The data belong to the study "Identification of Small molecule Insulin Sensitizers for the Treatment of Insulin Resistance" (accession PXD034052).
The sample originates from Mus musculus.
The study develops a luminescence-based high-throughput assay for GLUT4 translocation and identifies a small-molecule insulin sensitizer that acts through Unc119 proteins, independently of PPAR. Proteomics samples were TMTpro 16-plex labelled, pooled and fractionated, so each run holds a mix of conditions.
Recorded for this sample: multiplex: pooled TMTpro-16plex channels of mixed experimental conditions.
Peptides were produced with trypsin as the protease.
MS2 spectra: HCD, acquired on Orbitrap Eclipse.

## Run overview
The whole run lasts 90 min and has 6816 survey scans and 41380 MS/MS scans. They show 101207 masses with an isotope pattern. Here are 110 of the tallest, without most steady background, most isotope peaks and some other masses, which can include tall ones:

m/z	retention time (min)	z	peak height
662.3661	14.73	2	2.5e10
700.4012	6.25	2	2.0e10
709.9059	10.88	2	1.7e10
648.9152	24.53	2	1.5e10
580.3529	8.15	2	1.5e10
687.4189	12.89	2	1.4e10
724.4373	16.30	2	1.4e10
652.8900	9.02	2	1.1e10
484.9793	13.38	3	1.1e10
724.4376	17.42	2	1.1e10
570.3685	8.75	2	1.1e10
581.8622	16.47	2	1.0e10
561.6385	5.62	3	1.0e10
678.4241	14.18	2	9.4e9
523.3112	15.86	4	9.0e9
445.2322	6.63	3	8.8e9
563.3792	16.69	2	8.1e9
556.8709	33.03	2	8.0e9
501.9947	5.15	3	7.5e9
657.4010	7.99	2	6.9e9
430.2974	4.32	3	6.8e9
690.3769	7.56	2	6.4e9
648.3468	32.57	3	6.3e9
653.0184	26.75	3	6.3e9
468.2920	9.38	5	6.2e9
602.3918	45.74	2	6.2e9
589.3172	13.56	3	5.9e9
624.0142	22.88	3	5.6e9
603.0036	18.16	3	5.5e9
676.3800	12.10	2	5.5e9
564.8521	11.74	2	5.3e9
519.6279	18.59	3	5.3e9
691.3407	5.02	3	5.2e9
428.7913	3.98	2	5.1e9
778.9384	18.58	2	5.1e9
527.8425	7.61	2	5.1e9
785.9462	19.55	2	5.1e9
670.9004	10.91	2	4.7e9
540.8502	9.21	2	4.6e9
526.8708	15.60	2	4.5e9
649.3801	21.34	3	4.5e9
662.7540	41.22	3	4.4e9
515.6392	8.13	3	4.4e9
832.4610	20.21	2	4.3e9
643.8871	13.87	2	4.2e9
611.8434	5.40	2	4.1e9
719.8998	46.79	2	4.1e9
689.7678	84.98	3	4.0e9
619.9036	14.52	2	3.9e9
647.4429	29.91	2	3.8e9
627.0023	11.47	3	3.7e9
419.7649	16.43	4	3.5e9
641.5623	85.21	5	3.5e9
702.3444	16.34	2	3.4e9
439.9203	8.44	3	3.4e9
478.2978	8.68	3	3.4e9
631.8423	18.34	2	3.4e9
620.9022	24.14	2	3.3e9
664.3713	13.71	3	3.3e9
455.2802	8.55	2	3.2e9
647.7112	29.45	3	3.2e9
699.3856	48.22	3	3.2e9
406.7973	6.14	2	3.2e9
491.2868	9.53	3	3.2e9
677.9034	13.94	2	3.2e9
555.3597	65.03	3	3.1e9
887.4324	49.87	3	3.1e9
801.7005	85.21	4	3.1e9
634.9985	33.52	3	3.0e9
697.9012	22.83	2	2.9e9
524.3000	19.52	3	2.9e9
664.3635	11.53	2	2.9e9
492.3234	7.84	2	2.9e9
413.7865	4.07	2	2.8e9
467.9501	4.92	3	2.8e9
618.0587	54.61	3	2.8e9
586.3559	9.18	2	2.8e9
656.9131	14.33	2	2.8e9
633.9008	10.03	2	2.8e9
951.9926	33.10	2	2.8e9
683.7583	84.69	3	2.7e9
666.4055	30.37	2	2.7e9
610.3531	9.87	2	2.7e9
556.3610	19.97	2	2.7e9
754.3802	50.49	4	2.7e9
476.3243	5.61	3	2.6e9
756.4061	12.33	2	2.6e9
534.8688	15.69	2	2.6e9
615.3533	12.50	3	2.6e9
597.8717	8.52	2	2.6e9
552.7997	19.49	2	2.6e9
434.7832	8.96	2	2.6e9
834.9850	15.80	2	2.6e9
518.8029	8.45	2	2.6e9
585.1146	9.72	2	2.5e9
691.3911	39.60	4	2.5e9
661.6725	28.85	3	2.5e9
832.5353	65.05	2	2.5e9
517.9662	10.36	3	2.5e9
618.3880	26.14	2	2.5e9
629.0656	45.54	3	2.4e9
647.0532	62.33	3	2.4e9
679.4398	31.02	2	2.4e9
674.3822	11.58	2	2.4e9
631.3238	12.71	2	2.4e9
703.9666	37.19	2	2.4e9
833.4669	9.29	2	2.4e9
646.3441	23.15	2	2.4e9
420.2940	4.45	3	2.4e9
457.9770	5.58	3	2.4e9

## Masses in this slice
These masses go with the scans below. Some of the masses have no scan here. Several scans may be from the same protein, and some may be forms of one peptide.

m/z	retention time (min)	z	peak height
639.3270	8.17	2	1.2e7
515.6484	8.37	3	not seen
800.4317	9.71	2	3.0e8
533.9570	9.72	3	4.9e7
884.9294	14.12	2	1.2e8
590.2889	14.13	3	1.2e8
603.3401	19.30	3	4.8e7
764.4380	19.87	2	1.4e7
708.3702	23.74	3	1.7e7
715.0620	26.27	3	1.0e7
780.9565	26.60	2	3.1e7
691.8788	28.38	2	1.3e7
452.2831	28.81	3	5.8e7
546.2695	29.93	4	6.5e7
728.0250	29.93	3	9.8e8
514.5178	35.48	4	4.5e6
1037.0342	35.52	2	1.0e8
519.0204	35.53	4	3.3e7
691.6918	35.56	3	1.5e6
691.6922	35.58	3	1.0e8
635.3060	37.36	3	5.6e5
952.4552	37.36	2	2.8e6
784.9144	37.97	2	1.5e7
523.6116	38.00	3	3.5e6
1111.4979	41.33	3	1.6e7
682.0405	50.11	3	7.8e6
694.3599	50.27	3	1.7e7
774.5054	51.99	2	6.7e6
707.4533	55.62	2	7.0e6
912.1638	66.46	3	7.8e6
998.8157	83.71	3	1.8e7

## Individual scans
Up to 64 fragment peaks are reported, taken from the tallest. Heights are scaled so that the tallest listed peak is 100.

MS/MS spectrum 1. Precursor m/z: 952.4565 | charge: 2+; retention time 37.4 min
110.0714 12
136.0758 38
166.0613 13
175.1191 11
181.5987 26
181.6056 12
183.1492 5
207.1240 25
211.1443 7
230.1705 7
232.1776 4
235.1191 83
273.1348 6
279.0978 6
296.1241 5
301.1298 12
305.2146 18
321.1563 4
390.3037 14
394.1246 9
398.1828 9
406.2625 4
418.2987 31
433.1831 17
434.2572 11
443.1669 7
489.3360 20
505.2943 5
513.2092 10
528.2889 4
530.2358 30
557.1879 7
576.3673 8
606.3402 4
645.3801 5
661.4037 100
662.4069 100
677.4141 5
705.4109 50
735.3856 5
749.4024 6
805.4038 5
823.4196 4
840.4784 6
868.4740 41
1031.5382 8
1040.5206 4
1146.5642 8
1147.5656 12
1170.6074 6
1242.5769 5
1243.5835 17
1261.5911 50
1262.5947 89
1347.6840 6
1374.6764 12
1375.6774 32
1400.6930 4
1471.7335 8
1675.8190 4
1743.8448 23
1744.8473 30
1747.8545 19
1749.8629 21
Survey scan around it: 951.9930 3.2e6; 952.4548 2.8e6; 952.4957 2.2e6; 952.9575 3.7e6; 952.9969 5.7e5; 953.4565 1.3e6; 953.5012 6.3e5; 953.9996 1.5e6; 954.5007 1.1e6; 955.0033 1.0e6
Call: (+304.21)-IASEYYDDLPHYN
Reliability: 0.99
Assignments:
ion	m/z
b4	705.41
b8	1261.59
b5	868.47
imm. Y	136.08
b1	418.30
y4	530.24
b2	489.34
cleaved tag	305.21
b8-H2O	1243.58
y3	433.18
a1	390.30
b9	1374.68
imm. H	110.07
y4-NH3	513.21
int(PHY)	398.18
int(YDD)	394.12
b3	576.37
b10	1471.73
b6	1031.54
b7	1146.56
int(YYDD)	557.19
a5	840.48
y2-NH3	279.10
y2	296.12
a4	677.41

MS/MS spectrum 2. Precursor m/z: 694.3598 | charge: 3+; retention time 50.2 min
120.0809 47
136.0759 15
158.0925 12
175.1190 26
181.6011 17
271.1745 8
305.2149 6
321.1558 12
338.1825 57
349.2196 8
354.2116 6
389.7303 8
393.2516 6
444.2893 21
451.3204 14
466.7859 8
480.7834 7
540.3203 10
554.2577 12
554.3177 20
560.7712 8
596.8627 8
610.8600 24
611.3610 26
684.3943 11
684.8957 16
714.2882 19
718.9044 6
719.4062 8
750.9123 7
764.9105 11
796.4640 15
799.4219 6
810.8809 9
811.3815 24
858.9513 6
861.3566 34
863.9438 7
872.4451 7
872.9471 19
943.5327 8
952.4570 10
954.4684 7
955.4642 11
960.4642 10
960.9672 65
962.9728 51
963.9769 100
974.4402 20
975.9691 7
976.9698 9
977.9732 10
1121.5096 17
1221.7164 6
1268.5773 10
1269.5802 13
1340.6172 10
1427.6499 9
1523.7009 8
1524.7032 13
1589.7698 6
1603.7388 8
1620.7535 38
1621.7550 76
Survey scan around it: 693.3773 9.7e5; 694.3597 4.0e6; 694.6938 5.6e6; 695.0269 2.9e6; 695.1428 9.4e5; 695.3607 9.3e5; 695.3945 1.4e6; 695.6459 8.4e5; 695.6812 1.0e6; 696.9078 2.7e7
Call: (+304.21)-RPPSAFFLFC(+57.02)SEYR
Reliability: 0.99
Assignments:
ion	m/z
y2	338.18
imm. F	120.08
y13	1620.75
y6	861.36
b8²⁺ isotope	611.36
y1	175.12
b8²⁺	610.86
y7	974.44
b7²⁺	554.32
y5	714.29
y8	1121.51
b9²⁺ isotope	684.90
b5-NH3	796.46
imm. Y	136.08
y12 isotope	1524.70
y9 isotope	1269.58
y2-NH3	321.16
y1-NH3	158.09
y4	554.26
b9²⁺	684.39
y9	1268.58
y13²⁺	810.88
y13-NH3	1603.74
y12	1523.70
b2-NH3²⁺	271.17
b6-NH3	943.53
b12²⁺	872.45
b6²⁺	480.78
cleaved tag	305.21

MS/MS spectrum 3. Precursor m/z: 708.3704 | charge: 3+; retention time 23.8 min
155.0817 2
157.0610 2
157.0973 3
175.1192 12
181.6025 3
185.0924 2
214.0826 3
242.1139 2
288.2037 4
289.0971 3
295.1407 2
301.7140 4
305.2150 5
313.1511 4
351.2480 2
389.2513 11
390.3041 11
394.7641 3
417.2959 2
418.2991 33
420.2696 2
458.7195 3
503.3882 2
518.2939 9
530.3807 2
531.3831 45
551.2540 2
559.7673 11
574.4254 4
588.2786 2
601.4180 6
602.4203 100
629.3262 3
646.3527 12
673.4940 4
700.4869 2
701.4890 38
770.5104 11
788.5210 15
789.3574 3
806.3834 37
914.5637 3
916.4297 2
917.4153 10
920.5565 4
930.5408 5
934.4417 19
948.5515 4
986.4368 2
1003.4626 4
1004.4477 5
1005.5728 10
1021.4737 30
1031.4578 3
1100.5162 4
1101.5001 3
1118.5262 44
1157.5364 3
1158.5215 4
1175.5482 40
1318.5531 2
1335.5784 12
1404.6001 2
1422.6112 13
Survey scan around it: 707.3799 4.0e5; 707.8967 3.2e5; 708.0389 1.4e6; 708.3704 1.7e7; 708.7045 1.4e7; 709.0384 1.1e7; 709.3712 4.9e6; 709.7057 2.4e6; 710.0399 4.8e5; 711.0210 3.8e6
Call: (+304.21)-IIAVSC(+57.02)GPSQC(+57.02)QETIR
Reliability: 0.99
Assignments:
ion	m/z
b3	602.42
b2	531.38
y9	1118.53
y10	1175.55
b4	701.49
y6	806.38
b1	418.30
y8	1021.47
y7	934.44
b5	788.52
y12	1422.61
y11	1335.58
y5	646.35
y1	175.12
b5-H2O	770.51
a1	390.30
y9²⁺	559.77
y3	389.25
y7-NH3	917.42
b7	1005.57
y4	518.29
b6-H2O	930.54
cleaved tag	305.22
y8-NH3	1004.45
a4	673.49
y10-NH3	1158.52
b6	948.55
y2	288.20
y8-H2O	1003.46
a6	920.56
a3	574.43
int(PSQ)	313.15
y9-H2O	1100.52
y10-H2O	1157.54
y6-NH3	789.36
int(PS-CO)	157.10
y9-NH3	1101.50
int(QC(+57.02))	289.10
y7-H2O²⁺	458.72
y5-NH3	629.33
y9-NH3²⁺	551.25
int(PS)	185.09
int(GP)	155.08
y12-H2O	1404.60
y7-H2O	916.43
int(PSQ-H2O)	295.14
a2	503.39
int(GPS)	242.11
y10²⁺	588.28
y11-NH3	1318.55

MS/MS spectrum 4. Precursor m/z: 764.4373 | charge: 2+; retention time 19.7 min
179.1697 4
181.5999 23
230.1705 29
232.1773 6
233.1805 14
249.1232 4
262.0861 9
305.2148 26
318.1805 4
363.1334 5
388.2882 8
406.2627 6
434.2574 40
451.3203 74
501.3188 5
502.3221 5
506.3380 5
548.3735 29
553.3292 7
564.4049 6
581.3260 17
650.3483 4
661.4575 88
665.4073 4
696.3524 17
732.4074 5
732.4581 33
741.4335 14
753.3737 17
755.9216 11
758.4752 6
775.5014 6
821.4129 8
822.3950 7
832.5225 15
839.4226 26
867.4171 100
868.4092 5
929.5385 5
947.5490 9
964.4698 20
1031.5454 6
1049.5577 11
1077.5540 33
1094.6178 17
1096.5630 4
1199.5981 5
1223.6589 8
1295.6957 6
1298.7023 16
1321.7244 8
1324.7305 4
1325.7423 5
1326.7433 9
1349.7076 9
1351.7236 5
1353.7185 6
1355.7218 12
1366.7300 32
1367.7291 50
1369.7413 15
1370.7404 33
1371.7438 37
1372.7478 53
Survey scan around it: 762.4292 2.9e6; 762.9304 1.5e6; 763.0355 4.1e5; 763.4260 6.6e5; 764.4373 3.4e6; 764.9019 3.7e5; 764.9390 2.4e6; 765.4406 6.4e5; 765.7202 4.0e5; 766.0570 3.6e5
Call: no peptide assigned

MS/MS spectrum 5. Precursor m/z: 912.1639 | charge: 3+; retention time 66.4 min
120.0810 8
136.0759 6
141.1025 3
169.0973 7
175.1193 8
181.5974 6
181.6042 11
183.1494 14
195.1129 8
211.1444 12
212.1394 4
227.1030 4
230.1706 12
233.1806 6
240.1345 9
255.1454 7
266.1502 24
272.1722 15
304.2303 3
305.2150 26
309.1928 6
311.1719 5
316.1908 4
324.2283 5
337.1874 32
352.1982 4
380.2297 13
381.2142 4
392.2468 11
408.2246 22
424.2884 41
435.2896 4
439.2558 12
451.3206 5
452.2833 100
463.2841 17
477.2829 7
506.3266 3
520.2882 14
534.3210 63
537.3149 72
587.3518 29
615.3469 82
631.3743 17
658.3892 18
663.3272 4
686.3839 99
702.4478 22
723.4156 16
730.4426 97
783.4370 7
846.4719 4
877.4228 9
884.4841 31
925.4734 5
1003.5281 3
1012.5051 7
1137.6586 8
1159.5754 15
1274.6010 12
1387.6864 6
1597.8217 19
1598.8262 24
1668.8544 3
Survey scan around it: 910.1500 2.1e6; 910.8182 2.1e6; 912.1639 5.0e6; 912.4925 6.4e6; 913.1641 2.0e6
Call: (+304.21)-SAAPVPPAAAPLLDFSSDSVPPAPR
Reliability: 0.99
Assignments:
ion	m/z
b5	730.44
y5	537.31
b3	534.32
int(PPAA)	337.19
cleaved tag	305.22
int(PPA)	266.15
y15 isotope	1598.83
int(PPAAA)	408.22
a5	702.45
y15	1597.82
b2	463.28
b4	631.37
y7	723.42
y2	272.17
y11	1159.58
y5-NH3	520.29
int(PLLD)	439.26
y12	1274.60
b1	392.25
int(AAP)	240.13
y1	175.12
imm. F	120.08
b10	1137.66
y2-NH3	255.15
y10	1012.51
y13	1387.69
int(PAAA)	311.17
y9	925.47
int(PLL)	324.23
a2	435.29
int(SVPP)	381.21
a3	506.33
y16	1668.85

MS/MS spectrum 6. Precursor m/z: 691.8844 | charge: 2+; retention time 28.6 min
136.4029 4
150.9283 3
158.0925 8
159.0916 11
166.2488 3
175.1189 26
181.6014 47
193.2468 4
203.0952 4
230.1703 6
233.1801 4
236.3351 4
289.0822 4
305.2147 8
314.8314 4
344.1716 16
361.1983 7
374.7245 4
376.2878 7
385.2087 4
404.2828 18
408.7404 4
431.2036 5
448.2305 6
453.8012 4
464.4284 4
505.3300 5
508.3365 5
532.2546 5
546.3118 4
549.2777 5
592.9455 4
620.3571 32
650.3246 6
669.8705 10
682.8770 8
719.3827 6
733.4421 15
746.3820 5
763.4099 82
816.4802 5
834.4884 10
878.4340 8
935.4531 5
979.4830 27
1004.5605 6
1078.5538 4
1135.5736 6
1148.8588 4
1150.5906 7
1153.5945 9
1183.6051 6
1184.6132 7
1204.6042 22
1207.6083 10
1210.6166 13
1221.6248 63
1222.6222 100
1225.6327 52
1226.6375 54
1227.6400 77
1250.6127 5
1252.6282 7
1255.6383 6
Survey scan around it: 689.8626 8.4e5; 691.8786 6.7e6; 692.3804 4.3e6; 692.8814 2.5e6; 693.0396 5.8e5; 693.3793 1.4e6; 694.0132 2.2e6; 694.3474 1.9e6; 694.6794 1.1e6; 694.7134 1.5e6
Call: (+304.21)-VTDLTTSWR
Reliability: 0.99
Assignments:
ion	m/z
y6	763.41
b3	620.36
y8	979.48
y1	175.12
b1	404.28
y2-NH3	344.17
b4	733.44
imm. W	159.09
b5	834.49
y7	878.43
parent-H2O²⁺	682.88
y1-NH3	158.09
cleaved tag	305.21
y2	361.20
a1	376.29
y3	448.23
y5	650.32
b7-H2O	1004.56
b2	505.33
y6-NH3	746.38
y3-NH3	431.20
y4	549.28
b5-H2O	816.48
y4-NH3	532.25

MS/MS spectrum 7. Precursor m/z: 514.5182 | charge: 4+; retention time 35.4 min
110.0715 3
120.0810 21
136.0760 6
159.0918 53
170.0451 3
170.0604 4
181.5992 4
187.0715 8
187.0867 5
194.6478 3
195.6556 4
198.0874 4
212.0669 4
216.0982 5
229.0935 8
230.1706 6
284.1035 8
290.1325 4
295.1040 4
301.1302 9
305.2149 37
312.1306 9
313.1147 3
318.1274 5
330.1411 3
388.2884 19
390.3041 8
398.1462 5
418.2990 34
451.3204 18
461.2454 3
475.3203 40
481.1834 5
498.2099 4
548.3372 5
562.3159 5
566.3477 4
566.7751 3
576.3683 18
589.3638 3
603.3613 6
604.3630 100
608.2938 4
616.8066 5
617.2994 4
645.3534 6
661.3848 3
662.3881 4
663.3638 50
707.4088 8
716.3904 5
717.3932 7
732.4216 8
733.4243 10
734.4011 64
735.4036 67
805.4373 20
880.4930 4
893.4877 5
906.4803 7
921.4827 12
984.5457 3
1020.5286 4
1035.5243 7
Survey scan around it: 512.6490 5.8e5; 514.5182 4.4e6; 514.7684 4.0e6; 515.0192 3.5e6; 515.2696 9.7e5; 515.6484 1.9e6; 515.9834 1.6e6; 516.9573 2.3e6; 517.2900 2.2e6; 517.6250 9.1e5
Call: (+304.21)-LGEMWNNTAAD(-18.01)DK(+304.21)
Reliability: 0.60
Not ruled out: (+304.21)-LGEMWNNTAADD(-18.01)K(+304.21) (confidence 0.30)
The site of the modification is ambiguous.
Assignments under the best match:
ion	m/z
b3	604.36
b4	735.40
y4	734.40
imm. W	159.09
y3	663.36
b2	475.32
cleaved tag	305.21
b1	418.30
y5	805.44
y1	451.32
a3	576.37
b5	921.48
int(WN)	301.13
int(NNT-H2O)	312.13
a1	390.30
a4	707.41
int(GE)	187.07
int(NN)	229.09
b6	1035.52
b4-H2O	717.39
y6	906.48
y3-H2O	645.35
y2-H2O	548.34
int(MW)	318.13
a5	893.49
y4-H2O	716.39
int(NT)	216.10
int(NT-H2O)	198.09
y7	1020.53
int(MW-CO)	290.13
y2	566.35
int(NNT)	330.14

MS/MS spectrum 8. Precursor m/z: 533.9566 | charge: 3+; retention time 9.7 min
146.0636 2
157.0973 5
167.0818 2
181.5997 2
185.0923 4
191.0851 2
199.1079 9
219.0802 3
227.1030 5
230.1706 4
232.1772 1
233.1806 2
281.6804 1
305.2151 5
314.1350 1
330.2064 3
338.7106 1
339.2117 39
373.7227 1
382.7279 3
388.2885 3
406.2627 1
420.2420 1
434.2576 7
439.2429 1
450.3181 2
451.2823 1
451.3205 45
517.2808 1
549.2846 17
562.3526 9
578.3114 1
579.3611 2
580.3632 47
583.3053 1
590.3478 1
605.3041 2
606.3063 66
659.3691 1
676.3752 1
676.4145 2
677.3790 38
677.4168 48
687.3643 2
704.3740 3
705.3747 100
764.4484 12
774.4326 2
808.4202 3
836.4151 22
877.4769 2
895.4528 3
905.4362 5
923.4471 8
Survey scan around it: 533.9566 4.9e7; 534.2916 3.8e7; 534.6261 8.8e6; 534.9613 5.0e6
Call: (+304.21)-EDGVMSPEK(+304.21)
Reliability: 0.99
Assignments:
ion	m/z
b4	705.37
b3	606.31
y3	677.42
y2	580.36
y1	451.32
y3²⁺	339.21
a4	677.38
b5	836.42
b2	549.28
y4	764.45
int(PE-CO)	199.11
y2-H2O	562.35
b6	923.45
b1	434.26
cleaved tag	305.22
b6-H2O	905.44
int(PE)	227.10
int(GV)	157.10
int(SP)	185.09
y4²⁺	382.73
a5	808.42
a6	895.45
y3-H2O²⁺	330.21
int(MS)	219.08
int(SP-H2O)	167.08
int(MS-CO)	191.09
b4-H2O	687.36
y5-H2O	877.48
a3	578.31
a1	406.26
int(SPE)	314.14
y4-H2O²⁺	373.72
y2-H2O²⁺	281.68
y5-H2O²⁺	439.24

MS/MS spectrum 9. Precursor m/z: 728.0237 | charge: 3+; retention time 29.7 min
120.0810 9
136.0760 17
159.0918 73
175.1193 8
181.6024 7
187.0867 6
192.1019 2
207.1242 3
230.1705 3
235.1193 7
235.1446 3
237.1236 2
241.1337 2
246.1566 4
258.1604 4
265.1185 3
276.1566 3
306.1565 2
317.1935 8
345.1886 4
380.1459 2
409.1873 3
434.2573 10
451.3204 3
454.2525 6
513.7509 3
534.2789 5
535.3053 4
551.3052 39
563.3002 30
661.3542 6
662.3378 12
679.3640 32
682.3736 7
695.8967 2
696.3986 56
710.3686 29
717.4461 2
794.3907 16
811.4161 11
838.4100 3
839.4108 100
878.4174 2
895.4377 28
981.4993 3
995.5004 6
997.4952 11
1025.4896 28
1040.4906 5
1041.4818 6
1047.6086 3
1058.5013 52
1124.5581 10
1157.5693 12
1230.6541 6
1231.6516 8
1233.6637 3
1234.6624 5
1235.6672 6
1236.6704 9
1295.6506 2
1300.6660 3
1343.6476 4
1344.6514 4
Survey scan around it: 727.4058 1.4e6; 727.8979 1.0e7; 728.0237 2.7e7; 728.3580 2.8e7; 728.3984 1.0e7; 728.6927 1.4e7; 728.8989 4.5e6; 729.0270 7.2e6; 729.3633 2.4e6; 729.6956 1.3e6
Call: (+304.21)-EEFEWVYTDQPHAAR
Reliability: 0.99
Assignments:
ion	m/z
b4	839.41
imm. W	159.09
y9	1058.50
y5	551.31
y6	679.36
b2	563.30
b3	710.37
b5	1025.49
y8	895.44
imm. Y	136.08
y7	794.39
y10	1157.57
y6-NH3	662.34
a5	997.50
a4	811.42
b1	434.26
b6	1124.56
imm. F	120.08
y3	317.19
y1	175.12
a3	682.37
int(PH)	235.12
y4	454.25
y9-NH3	1041.48
y9-H2O	1040.49
y5-NH3	534.28
y2	246.16
y11 isotope	1344.65
a2	535.31
y11	1343.65
int(YT)	265.12
int(PH-CO)	207.12
y5²⁺	276.16
int(YTD)	380.15
int(YT-CO)	237.12
y8-NH3	878.42
int(PHA)	306.16

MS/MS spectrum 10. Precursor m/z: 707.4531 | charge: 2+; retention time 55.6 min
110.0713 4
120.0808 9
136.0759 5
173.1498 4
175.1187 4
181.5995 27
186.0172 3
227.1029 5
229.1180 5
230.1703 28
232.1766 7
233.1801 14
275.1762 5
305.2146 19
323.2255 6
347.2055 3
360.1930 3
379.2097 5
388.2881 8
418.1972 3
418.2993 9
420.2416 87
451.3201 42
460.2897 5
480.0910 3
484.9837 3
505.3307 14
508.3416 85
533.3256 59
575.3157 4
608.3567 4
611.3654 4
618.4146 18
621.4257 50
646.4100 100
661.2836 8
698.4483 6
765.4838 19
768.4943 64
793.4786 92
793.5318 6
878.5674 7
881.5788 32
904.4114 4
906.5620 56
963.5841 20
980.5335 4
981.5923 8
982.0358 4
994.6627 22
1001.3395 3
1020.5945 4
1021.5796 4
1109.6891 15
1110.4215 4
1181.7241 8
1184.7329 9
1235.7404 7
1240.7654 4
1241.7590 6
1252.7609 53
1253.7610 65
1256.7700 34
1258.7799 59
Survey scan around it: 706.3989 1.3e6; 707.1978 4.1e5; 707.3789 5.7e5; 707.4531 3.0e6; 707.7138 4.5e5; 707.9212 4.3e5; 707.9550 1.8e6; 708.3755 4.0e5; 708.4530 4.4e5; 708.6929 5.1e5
Call: (+304.21)-DLLFLGK(+304.21)
Reliability: 0.99
Assignments:
ion	m/z
b3	646.41
b4	793.48
b1	420.24
y2	508.34
y4	768.49
b2	533.33
b5	906.56
y3	621.43
y1	451.32
y5	881.58
y6	994.66
b6	963.58
a4	765.48
cleaved tag	305.21
a3	618.41
a2	505.33
imm. F	120.08
a5	878.57
parent-H2O²⁺	698.45

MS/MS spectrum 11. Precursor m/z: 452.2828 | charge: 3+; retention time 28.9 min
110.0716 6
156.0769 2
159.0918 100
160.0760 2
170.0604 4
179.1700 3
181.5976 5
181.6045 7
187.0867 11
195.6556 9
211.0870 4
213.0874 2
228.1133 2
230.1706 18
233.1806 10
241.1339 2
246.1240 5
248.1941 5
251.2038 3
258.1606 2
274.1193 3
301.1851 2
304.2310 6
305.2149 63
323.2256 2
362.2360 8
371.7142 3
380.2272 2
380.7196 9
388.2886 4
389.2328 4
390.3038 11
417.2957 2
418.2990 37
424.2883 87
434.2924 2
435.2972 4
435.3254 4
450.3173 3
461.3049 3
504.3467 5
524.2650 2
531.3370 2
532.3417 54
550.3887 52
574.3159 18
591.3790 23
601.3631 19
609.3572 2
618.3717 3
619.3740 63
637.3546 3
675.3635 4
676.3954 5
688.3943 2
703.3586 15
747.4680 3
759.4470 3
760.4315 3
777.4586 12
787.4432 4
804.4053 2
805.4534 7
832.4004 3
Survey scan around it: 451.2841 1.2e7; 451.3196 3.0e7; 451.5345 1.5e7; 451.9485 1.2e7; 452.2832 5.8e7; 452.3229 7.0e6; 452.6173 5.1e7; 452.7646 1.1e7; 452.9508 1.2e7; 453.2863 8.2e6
Call: unknown

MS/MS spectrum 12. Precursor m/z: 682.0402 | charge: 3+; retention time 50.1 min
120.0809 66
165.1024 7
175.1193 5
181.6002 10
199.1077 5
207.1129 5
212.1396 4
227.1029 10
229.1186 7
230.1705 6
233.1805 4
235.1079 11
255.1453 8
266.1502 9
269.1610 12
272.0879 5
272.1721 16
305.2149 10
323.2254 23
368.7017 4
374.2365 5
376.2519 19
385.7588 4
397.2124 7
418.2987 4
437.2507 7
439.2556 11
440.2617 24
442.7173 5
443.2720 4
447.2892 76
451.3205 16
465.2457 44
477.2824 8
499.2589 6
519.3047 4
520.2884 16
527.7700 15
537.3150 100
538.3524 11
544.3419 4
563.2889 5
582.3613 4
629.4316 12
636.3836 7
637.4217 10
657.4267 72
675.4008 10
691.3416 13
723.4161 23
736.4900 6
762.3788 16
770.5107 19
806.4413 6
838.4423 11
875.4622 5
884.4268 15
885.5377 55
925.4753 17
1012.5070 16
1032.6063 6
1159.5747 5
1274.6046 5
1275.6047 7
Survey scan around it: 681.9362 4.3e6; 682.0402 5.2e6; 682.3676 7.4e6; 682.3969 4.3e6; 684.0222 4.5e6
Compared with scan 5, the neutral mass is about 690.37 Da lighter. Shared peaks include scan 5's y1, y2, y5, y7, y9, y10, y11 and y12. Shifted by that mass: that scan's b10 to 447.29 (b2 here).
Call: (+304.21)-AAPLLDFSSDSVPPAPR
Reliability: 0.99
Assignments:
ion	m/z
y5	537.32
b2	447.29
b4	657.43
imm. F	120.08
b6	885.54
y4	440.26
y7	723.42
b1	376.25
b5	770.51
y9	925.48
y10	1012.51
y5-NH3	520.29
y2	272.17
y5²⁺	269.16
a4	629.43
int(PLLD)	439.26
int(FS)	235.11
y8	838.44
cleaved tag	305.21
int(PPA)	266.15
y2-NH3	255.15
y6	636.38
int(LD)	229.12
y12 isotope	1275.60
b7	1032.61
int(FS-CO)	207.11
y11	1159.57
y12	1274.60
y1	175.12
b3	544.34

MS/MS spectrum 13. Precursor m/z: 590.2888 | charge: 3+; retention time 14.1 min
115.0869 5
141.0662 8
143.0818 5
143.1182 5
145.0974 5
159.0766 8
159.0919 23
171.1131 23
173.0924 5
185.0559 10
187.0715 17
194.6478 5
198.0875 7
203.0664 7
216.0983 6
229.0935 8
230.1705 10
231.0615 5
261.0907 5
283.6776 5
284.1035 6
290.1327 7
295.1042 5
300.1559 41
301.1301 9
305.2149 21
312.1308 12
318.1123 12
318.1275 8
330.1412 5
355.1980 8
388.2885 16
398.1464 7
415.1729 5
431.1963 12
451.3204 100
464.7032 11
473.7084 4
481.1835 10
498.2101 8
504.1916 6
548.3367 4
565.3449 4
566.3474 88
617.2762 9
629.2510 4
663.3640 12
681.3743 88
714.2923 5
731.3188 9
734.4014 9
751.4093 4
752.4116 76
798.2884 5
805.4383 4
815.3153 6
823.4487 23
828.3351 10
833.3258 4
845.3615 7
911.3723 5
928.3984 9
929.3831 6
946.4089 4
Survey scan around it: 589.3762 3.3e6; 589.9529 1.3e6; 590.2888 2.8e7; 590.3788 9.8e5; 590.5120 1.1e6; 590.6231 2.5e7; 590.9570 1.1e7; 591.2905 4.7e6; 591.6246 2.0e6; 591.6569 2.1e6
Call: LGEMWNNTAADDK(+304.21)
Reliability: 0.99
Assignments:
ion	m/z
y1	451.32
y3	681.37
y2	566.35
y4	752.41
b3	300.16
y5	823.45
imm. W	159.09
b2	171.11
cleaved tag	305.21
int(GE)	187.07
b4	431.20
y3-H2O	663.36
int(NNT-H2O)	312.13
int(GEM)	318.11
b7-NH3	828.34
b5	617.28
y4-H2O	734.40
int(WN)	301.13
b8-H2O	928.40
b6	731.32
int(GE-CO)	159.08
int(MW)	318.13
int(NN)	229.09
int(MW-CO)	290.13
b7	845.36
int(DD-CO)	203.07
int(NT-H2O)	198.09
b8-NH3	929.38
int(GEMW)	504.19
int(NT)	216.10
a2	143.12
int(NNT)	330.14
int(DD)	231.06
int(AA-CO)	115.09
int(TA-CO)	145.10
int(AA)	143.08
int(TA)	173.09
y2²⁺	283.68
int(EM)	261.09
int(WNN)	415.17
b6-NH3	714.29
y2-H2O	548.34
b8	946.41
y5-H2O	805.44

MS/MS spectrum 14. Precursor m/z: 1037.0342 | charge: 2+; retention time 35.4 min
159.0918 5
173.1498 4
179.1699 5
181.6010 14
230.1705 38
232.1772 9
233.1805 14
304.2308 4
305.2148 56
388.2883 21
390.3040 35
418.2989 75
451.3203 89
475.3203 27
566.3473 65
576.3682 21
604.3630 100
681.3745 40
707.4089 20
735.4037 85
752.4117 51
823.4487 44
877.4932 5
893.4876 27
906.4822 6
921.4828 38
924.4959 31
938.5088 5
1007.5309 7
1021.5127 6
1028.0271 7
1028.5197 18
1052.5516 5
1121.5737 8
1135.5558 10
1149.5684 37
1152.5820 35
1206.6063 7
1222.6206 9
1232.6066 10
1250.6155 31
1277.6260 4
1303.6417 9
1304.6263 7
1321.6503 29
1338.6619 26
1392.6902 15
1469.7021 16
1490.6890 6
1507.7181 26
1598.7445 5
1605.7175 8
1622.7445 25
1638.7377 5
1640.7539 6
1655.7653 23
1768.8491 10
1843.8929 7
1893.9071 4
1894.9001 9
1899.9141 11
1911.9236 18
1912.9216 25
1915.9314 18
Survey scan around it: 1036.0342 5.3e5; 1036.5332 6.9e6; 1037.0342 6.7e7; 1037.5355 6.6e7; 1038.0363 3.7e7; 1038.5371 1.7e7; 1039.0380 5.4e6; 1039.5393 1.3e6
Against scan 13, the neutral mass is about 304.21 Da heavier. Shared peaks include scan 13's y1, y2, y3, y4 and y5. Moved by the same mass: scan 13's b2 to 475.32, b3 to 604.36, b4 to 735.40, b5 to 921.48, b7 to 1149.57.
Call: (+304.21)-LGEMWNNTAADDK(+304.21)
Reliability: 0.99
Assignments:
ion	m/z
b3	604.36
y1	451.32
b4	735.40
b1	418.30
y2	566.35
cleaved tag	305.21
y4	752.41
y5	823.45
y3	681.37
b5	921.48
b7	1149.57
a1	390.30
y8	1152.58
b8	1250.62
y6	924.50
b9	1321.65
a5	893.49
b2	475.32
b11	1507.72
y9	1338.66
b12	1622.74
y12	1655.77
a3	576.37
a4	707.41
parent-NH3²⁺	1028.52
y10	1469.70
b10	1392.69
b8-H2O	1232.61
y8-NH3	1135.56
a8	1222.62
b9-H2O	1303.64
a7	1121.57
b12-NH3	1605.72
parent-H2O²⁺	1028.03
b9-NH3	1304.63
y7-NH3	1021.51
y6-H2O	906.48
b11-NH3	1490.69
imm. W	159.09
y12-NH3	1638.74
y11	1598.74

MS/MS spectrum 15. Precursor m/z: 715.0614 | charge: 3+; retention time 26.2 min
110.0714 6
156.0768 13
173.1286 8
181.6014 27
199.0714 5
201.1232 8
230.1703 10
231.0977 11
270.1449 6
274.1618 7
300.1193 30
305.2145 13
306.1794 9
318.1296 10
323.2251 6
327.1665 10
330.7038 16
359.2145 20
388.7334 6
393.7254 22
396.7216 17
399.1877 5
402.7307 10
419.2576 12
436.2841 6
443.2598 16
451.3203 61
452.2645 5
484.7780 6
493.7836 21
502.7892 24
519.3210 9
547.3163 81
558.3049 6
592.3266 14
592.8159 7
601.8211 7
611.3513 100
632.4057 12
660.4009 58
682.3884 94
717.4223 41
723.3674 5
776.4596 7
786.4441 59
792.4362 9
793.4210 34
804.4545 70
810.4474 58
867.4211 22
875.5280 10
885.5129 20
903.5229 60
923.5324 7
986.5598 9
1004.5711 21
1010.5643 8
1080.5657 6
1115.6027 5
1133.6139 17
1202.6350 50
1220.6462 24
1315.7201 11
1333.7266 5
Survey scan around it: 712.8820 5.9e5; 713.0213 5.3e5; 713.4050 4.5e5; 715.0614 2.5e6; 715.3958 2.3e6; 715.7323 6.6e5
Call: (+304.21)-QNIGSVEETSTIEK(+304.21)
Reliability: 0.55
Not ruled out: (+304.21)-QNIGSEVETSTIEK(+304.21) (confidence 0.05); something else (confidence 0.40)
The peaks leave doubt about the order of one residue pair.
Assignments under the best match:
ion	m/z
b2	547.32
b5	804.45
y1	451.32
b6	903.52
b5-H2O	786.44
b3	660.40
b4	717.42
int(ETS-H2O)	300.12
b6-H2O	885.51
cleaved tag	305.21
a3	632.41
a6	875.53
int(ETS)	318.13
a2	519.32
a5	776.46

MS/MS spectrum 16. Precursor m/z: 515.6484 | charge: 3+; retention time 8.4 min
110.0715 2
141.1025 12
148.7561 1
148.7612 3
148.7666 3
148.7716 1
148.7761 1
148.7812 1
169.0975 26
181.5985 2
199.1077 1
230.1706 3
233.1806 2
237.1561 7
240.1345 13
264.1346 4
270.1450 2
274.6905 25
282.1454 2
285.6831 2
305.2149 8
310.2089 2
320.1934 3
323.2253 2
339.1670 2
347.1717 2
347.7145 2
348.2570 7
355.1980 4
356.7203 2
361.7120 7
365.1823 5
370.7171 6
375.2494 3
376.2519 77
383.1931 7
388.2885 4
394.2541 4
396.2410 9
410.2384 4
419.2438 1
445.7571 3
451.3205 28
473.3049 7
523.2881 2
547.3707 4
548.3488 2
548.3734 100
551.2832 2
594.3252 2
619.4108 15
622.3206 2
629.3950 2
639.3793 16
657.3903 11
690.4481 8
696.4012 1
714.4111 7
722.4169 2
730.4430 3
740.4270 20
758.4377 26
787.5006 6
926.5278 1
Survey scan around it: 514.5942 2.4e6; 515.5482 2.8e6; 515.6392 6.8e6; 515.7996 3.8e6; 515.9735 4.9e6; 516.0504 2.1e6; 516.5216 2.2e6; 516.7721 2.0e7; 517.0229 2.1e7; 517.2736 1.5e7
Call: (+304.21)-APPSTPAAPK(+304.21)
Reliability: 0.99
Assignments:
ion	m/z
y2	548.37
b1	376.25
y1	451.32
b5	758.44
int(PA)	169.10
y2²⁺	274.69
b5-H2O	740.43
b4-H2O	639.38
y3	619.41
int(PAA)	240.13
int(PA-CO)	141.10
b4	657.39
cleaved tag	305.21
y4	690.45
b2	473.30
a1	348.26
int(PPST)	383.19
y5	787.50
y5²⁺	394.25
int(PPS-H2O)	264.13
a5	730.44
int(PPS)	282.15
int(TPA)	270.15
int(PPSTPA)	551.28
y3²⁺	310.21
a4	629.40
b7	926.53
int(TP)	199.11

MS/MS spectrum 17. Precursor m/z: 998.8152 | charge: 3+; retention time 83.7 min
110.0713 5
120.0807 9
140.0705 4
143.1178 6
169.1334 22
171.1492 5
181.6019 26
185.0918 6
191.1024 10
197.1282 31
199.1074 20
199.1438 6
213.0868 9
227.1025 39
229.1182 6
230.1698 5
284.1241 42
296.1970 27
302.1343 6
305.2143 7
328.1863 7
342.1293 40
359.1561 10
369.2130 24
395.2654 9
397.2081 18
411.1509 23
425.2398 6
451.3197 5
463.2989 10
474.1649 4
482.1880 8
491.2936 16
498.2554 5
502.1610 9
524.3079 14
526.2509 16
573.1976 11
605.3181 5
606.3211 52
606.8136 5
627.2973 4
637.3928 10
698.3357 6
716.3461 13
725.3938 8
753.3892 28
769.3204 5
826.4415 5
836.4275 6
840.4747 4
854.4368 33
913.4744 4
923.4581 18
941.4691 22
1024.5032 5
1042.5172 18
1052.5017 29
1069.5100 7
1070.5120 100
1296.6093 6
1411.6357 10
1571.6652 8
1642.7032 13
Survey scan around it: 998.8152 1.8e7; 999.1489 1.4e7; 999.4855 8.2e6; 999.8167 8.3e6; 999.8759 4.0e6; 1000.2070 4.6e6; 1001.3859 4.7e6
Call: (+304.21)-WDFTSEPEDC(+57.02)APVVVELPEGIETA
Reliability: 0.99
Assignments:
ion	m/z
b6	1070.51
b2	606.32
int(PEG)	284.12
int(PED)	342.13
int(EP)	227.10
b4	854.44
int(PV)	197.13
b6-H2O	1052.50
b3	753.39
int(PVV)	296.20
b5	941.47
int(PV-CO)	169.13
int(EP-CO)	199.11
b5-H2O	923.46
int(LPEG)	397.21
a6	1042.52
b1	491.29
int(PEGIE)	526.25
int(PVVVE)	524.31
y7	716.35
b11	1642.70
int(PEDC(+57.02)A)	573.20
y2	191.10
int(PVVVEL)	637.39
a1	463.30
b9	1411.64
int(PVVV)	395.27
imm. F	120.08
int(PEDC(+57.02))	502.16
b10	1571.67
a3	725.39
int(VVE)	328.19
cleaved tag	305.21
int(VE)	229.12
b4-H2O	836.43
y3-H2O	302.13
y7-H2O	698.34
b8	1296.61
int(VV)	199.14
int(VV-CO)	171.15
a4	826.44
int(PEGIET)	627.30
a5	913.47

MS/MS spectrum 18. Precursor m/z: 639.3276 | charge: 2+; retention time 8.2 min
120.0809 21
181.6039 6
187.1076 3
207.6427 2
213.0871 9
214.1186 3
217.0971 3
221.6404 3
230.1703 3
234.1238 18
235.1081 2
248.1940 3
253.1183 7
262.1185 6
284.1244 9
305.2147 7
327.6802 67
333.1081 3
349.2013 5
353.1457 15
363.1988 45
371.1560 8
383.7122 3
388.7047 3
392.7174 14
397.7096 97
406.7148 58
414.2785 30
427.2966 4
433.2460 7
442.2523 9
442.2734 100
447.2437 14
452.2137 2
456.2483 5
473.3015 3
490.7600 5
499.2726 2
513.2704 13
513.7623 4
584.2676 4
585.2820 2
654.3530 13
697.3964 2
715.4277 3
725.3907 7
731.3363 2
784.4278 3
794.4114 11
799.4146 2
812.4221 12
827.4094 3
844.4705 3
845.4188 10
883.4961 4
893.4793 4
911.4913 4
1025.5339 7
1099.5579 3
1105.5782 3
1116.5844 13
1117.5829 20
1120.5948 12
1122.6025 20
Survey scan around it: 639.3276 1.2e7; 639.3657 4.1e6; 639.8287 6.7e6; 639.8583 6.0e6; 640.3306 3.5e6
Call: (+304.21)-HPDASVNFS
Reliability: 0.98
Assignments:
ion	m/z
b1	442.27
b5-H2O²⁺	397.71
b5²⁺	406.71
b4²⁺	363.20
a1	414.28
imm. F	120.08
int(NF-CO)	234.12
b6-H2O²⁺	447.24
b7²⁺	513.27
b3	654.35
b5	812.42
b5-H2O	794.41
int(PD)	213.09
int(PDA)	284.12
int(PDAS)	371.16
b4	725.39
b7	1025.53
cleaved tag	305.21
y2	253.12
int(NF)	262.12
b6²⁺	456.25
b6	911.49
int(PDASVN)	584.27
a6	883.50
b6-H2O	893.48
a5	784.43
int(VN)	214.12
int(SV)	187.11
a4	697.40
y2-H2O	235.11

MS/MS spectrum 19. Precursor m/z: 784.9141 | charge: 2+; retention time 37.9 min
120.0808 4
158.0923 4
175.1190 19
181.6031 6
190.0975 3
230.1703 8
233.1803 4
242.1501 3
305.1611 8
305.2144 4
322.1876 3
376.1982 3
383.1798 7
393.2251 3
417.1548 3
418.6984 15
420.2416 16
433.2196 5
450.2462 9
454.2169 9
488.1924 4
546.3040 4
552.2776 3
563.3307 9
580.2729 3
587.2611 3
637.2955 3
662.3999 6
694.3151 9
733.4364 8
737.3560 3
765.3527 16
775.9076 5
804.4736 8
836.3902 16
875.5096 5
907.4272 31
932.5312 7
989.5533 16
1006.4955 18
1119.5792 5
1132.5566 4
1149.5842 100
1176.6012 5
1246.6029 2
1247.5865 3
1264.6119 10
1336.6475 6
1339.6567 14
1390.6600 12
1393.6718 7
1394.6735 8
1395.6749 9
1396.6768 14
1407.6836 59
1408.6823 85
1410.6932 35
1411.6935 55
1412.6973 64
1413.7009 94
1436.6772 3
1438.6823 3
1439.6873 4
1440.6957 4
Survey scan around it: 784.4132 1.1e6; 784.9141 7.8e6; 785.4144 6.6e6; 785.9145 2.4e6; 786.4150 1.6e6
Call: (+304.21)-DC(+57.02)GGAAAVLGAFR
Reliability: 0.99
Assignments:
ion	m/z
y12	1149.58
b7	907.43
y1	175.12
b8	1006.50
y11	989.55
b6	836.39
b1	420.24
b5	765.35
b4	694.32
y5	563.33
y4	450.25
y2-NH3	305.16
y8	804.47
y7	733.44
y10	932.53
y6	662.40
b10	1176.60
b9	1119.58
y4-NH3	433.22
y9	875.51
parent-H2O²⁺	775.91
y12-NH3	1132.56
imm. F	120.08
y5-NH3	546.30
y1-NH3	158.09
cleaved tag	305.21
y2	322.19
a5	737.36
y3-NH3	376.20
b2	580.27
y3	393.23
a2	552.28
int(AAV)	242.15
b3	637.30

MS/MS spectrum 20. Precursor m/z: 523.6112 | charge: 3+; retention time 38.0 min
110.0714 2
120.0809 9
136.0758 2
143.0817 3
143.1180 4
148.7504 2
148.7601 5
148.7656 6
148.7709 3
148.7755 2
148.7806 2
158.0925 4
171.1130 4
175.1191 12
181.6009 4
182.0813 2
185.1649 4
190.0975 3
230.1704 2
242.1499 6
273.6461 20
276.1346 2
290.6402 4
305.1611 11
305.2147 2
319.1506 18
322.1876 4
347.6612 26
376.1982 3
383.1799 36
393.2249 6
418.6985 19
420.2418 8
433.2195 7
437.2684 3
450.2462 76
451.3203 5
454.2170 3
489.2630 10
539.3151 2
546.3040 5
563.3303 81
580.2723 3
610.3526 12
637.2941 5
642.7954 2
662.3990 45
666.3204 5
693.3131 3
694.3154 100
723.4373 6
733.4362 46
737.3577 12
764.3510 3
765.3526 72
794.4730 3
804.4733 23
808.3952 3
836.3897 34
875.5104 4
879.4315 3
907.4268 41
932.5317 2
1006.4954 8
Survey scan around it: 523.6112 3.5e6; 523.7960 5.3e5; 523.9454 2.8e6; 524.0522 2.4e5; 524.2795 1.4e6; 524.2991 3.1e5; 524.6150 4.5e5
The same neutral mass as scan 19, at another charge and at about the same time. Recurring here: scan 19's y3, y4, y5, y6, y7, y8, y9 and y10.
Call: (+304.21)-DC(+57.02)GGAAAVLGAFR
Reliability: 0.99
Assignments:
ion	m/z
b4	694.32
y5	563.33
y4	450.25
b5	765.35
y7	733.44
y6	662.40
b7	907.43
b6	836.39
y8	804.47
a5	737.36
y1	175.12
y2-NH3	305.16
imm. F	120.08
b1	420.24
b8	1006.50
y4-NH3	433.22
y3	393.22
int(AAV)	242.15
y5-NH3	546.30
b3	637.29
a4	666.32
y2	322.19
int(AV)	171.11
y1-NH3	158.09
y9	875.51
int(AV-CO)	143.12
a6	808.40
b2	580.27
y3-NH3	376.20
a7	879.43
int(AA)	143.08
cleaved tag	305.21
y10	932.53
int(GAF)	276.13

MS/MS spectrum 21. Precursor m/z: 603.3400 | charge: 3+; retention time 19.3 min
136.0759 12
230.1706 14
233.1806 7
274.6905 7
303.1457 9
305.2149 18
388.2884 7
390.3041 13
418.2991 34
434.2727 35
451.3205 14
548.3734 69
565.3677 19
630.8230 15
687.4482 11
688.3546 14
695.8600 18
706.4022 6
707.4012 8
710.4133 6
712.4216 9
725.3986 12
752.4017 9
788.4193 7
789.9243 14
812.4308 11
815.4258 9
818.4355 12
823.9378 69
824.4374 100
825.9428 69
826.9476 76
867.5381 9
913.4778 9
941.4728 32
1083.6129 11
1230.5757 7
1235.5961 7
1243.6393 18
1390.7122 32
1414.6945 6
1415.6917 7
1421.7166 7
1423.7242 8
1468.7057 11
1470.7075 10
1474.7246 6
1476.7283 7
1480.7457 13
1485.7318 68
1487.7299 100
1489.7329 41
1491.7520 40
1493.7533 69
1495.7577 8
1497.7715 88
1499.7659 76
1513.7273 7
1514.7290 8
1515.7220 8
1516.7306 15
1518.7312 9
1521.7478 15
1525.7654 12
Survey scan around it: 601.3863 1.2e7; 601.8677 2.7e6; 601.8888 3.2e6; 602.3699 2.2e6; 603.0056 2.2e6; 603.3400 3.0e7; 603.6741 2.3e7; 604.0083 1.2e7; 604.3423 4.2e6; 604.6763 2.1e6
Call: (+304.21)-LFC(+57.02)SEYRPK(+304.21)
Reliability: 0.99
Assignments:
ion	m/z
y2	548.37
y4²⁺	434.27
b1	418.30
b5	941.47
y8	1390.71
b2	565.37
y8²⁺	695.86
y7	1243.64
cleaved tag	305.21
b7²⁺	630.82
y1	451.32
a1	390.30
b3	725.40
imm. Y	136.08
y3-NH3	687.45
y6	1083.61
b4	812.43
y4	867.54
a5	913.48
y2²⁺	274.69

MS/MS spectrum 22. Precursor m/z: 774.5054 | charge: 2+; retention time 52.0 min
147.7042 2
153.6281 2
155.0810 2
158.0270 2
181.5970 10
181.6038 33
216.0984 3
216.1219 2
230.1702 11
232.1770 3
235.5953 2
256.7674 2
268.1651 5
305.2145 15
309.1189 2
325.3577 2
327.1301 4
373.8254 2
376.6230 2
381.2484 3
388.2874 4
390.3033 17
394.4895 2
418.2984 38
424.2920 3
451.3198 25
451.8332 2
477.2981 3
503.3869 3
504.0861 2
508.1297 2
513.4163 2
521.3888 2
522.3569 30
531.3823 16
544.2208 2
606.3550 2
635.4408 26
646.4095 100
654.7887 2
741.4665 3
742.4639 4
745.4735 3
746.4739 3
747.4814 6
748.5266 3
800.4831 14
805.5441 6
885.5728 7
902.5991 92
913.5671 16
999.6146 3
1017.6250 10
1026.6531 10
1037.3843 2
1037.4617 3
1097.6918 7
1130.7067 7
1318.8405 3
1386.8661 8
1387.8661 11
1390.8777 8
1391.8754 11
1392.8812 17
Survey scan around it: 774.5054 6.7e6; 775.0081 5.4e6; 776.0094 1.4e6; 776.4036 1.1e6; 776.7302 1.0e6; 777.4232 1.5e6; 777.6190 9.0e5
Call: (+304.21)-LLDPGIIAK(+304.21)
Reliability: 0.99
Assignments:
ion	m/z
b3	646.41
y6	902.60
b1	418.30
y2	522.36
y3	635.44
y1	451.32
a1	390.30
b2	531.38
b6	913.57
cleaved tag	305.21
b5	800.48
b7	1026.65
y7	1017.63
b8	1097.69
y8	1130.71
y6-NH3	885.57
y5	805.54
int(PGI)	268.17
y4	748.53
a2	503.39
y7-H2O	999.61
int(PGII)	381.25
int(PG)	155.08

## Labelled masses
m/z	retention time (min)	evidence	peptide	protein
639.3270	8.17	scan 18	(+304.21)-HPDASVNFS	Hmgb1
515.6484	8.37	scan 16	(+304.21)-APPSTPAAPK(+304.21)	Rtn4
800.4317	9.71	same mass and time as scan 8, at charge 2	(+304.21)-EDGVMSPEK(+304.21)	Rtn4
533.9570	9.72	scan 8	(+304.21)-EDGVMSPEK(+304.21)	Rtn4
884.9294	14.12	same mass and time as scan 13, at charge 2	LGEMWNNTAADDK(+304.21)	Hmgb1
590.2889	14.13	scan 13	LGEMWNNTAADDK(+304.21)	Hmgb1
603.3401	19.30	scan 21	(+304.21)-LFC(+57.02)SEYRPK(+304.21)	Hmgb1
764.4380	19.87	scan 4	unknown	-
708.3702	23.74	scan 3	(+304.21)-IIAVSC(+57.02)GPSQC(+57.02)QETIR	Etfb
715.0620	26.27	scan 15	(+304.21)-QNIGSVEETSTIEK(+304.21) (uncertain)	-
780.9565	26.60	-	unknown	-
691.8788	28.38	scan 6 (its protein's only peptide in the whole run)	(+304.21)-VTDLTTSWR	Mical2 (rests on one peptide)
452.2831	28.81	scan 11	unknown	-
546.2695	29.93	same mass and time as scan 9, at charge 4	(+304.21)-EEFEWVYTDQPHAAR	Degs1
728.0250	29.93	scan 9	(+304.21)-EEFEWVYTDQPHAAR	Degs1
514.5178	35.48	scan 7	(+304.21)-LGEMWNNTAAD(-18.01)DK(+304.21) (site uncertain)	Hmgb1
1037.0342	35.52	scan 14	(+304.21)-LGEMWNNTAADDK(+304.21)	Hmgb1
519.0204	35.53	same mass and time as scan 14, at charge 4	(+304.21)-LGEMWNNTAADDK(+304.21)	Hmgb1
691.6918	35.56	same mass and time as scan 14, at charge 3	(+304.21)-LGEMWNNTAADDK(+304.21)	Hmgb1
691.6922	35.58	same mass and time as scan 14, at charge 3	(+304.21)-LGEMWNNTAADDK(+304.21)	Hmgb1
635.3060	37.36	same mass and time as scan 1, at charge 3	(+304.21)-IASEYYDDLPHYN	Degs1
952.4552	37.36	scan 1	(+304.21)-IASEYYDDLPHYN	Degs1
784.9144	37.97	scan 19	(+304.21)-DC(+57.02)GGAAAVLGAFR	Npepl1
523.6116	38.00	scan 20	(+304.21)-DC(+57.02)GGAAAVLGAFR	Npepl1
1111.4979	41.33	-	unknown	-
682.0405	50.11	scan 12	(+304.21)-AAPLLDFSSDSVPPAPR	Rtn4
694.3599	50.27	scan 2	(+304.21)-RPPSAFFLFC(+57.02)SEYR	Hmgb1
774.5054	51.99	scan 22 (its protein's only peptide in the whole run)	(+304.21)-LLDPGIIAK(+304.21)	Nudt16 (rests on one peptide)
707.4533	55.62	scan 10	(+304.21)-DLLFLGK(+304.21)	Etfb
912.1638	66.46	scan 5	(+304.21)-SAAPVPPAAAPLLDFSSDSVPPAPR	Rtn4
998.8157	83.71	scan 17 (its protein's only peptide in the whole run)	(+304.21)-WDFTSEPEDC(+57.02)APVVVELPEGIETA	Aar2 (rests on one peptide)

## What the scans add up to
- Scans 1 and 9: 2 peptides of Sphingolipid delta(4)-desaturase DES1 (Degs1, O09005). These scans cover residues 8-22 and 279-291 of its 323 residues.
- Scans 2, 7, 13, 14, 18 and 21: 4 peptides of High mobility group protein B1 (Hmgb1, P63158). These scans cover residues 31-39, 97-112 and 129-141 of its 215 residues.
- Scans 3 and 10: 2 peptides of Electron transfer flavoprotein subunit beta (Etfb, Q9DCW4). These scans cover residues 61-76 and 118-124 of its 255 residues.
- Scans 5, 8, 12 and 16: 4 peptides of Reticulon-4 (Rtn4, Q99P72). These scans cover residues 65-89, 152-161 and 339-347 of its 1162 residues.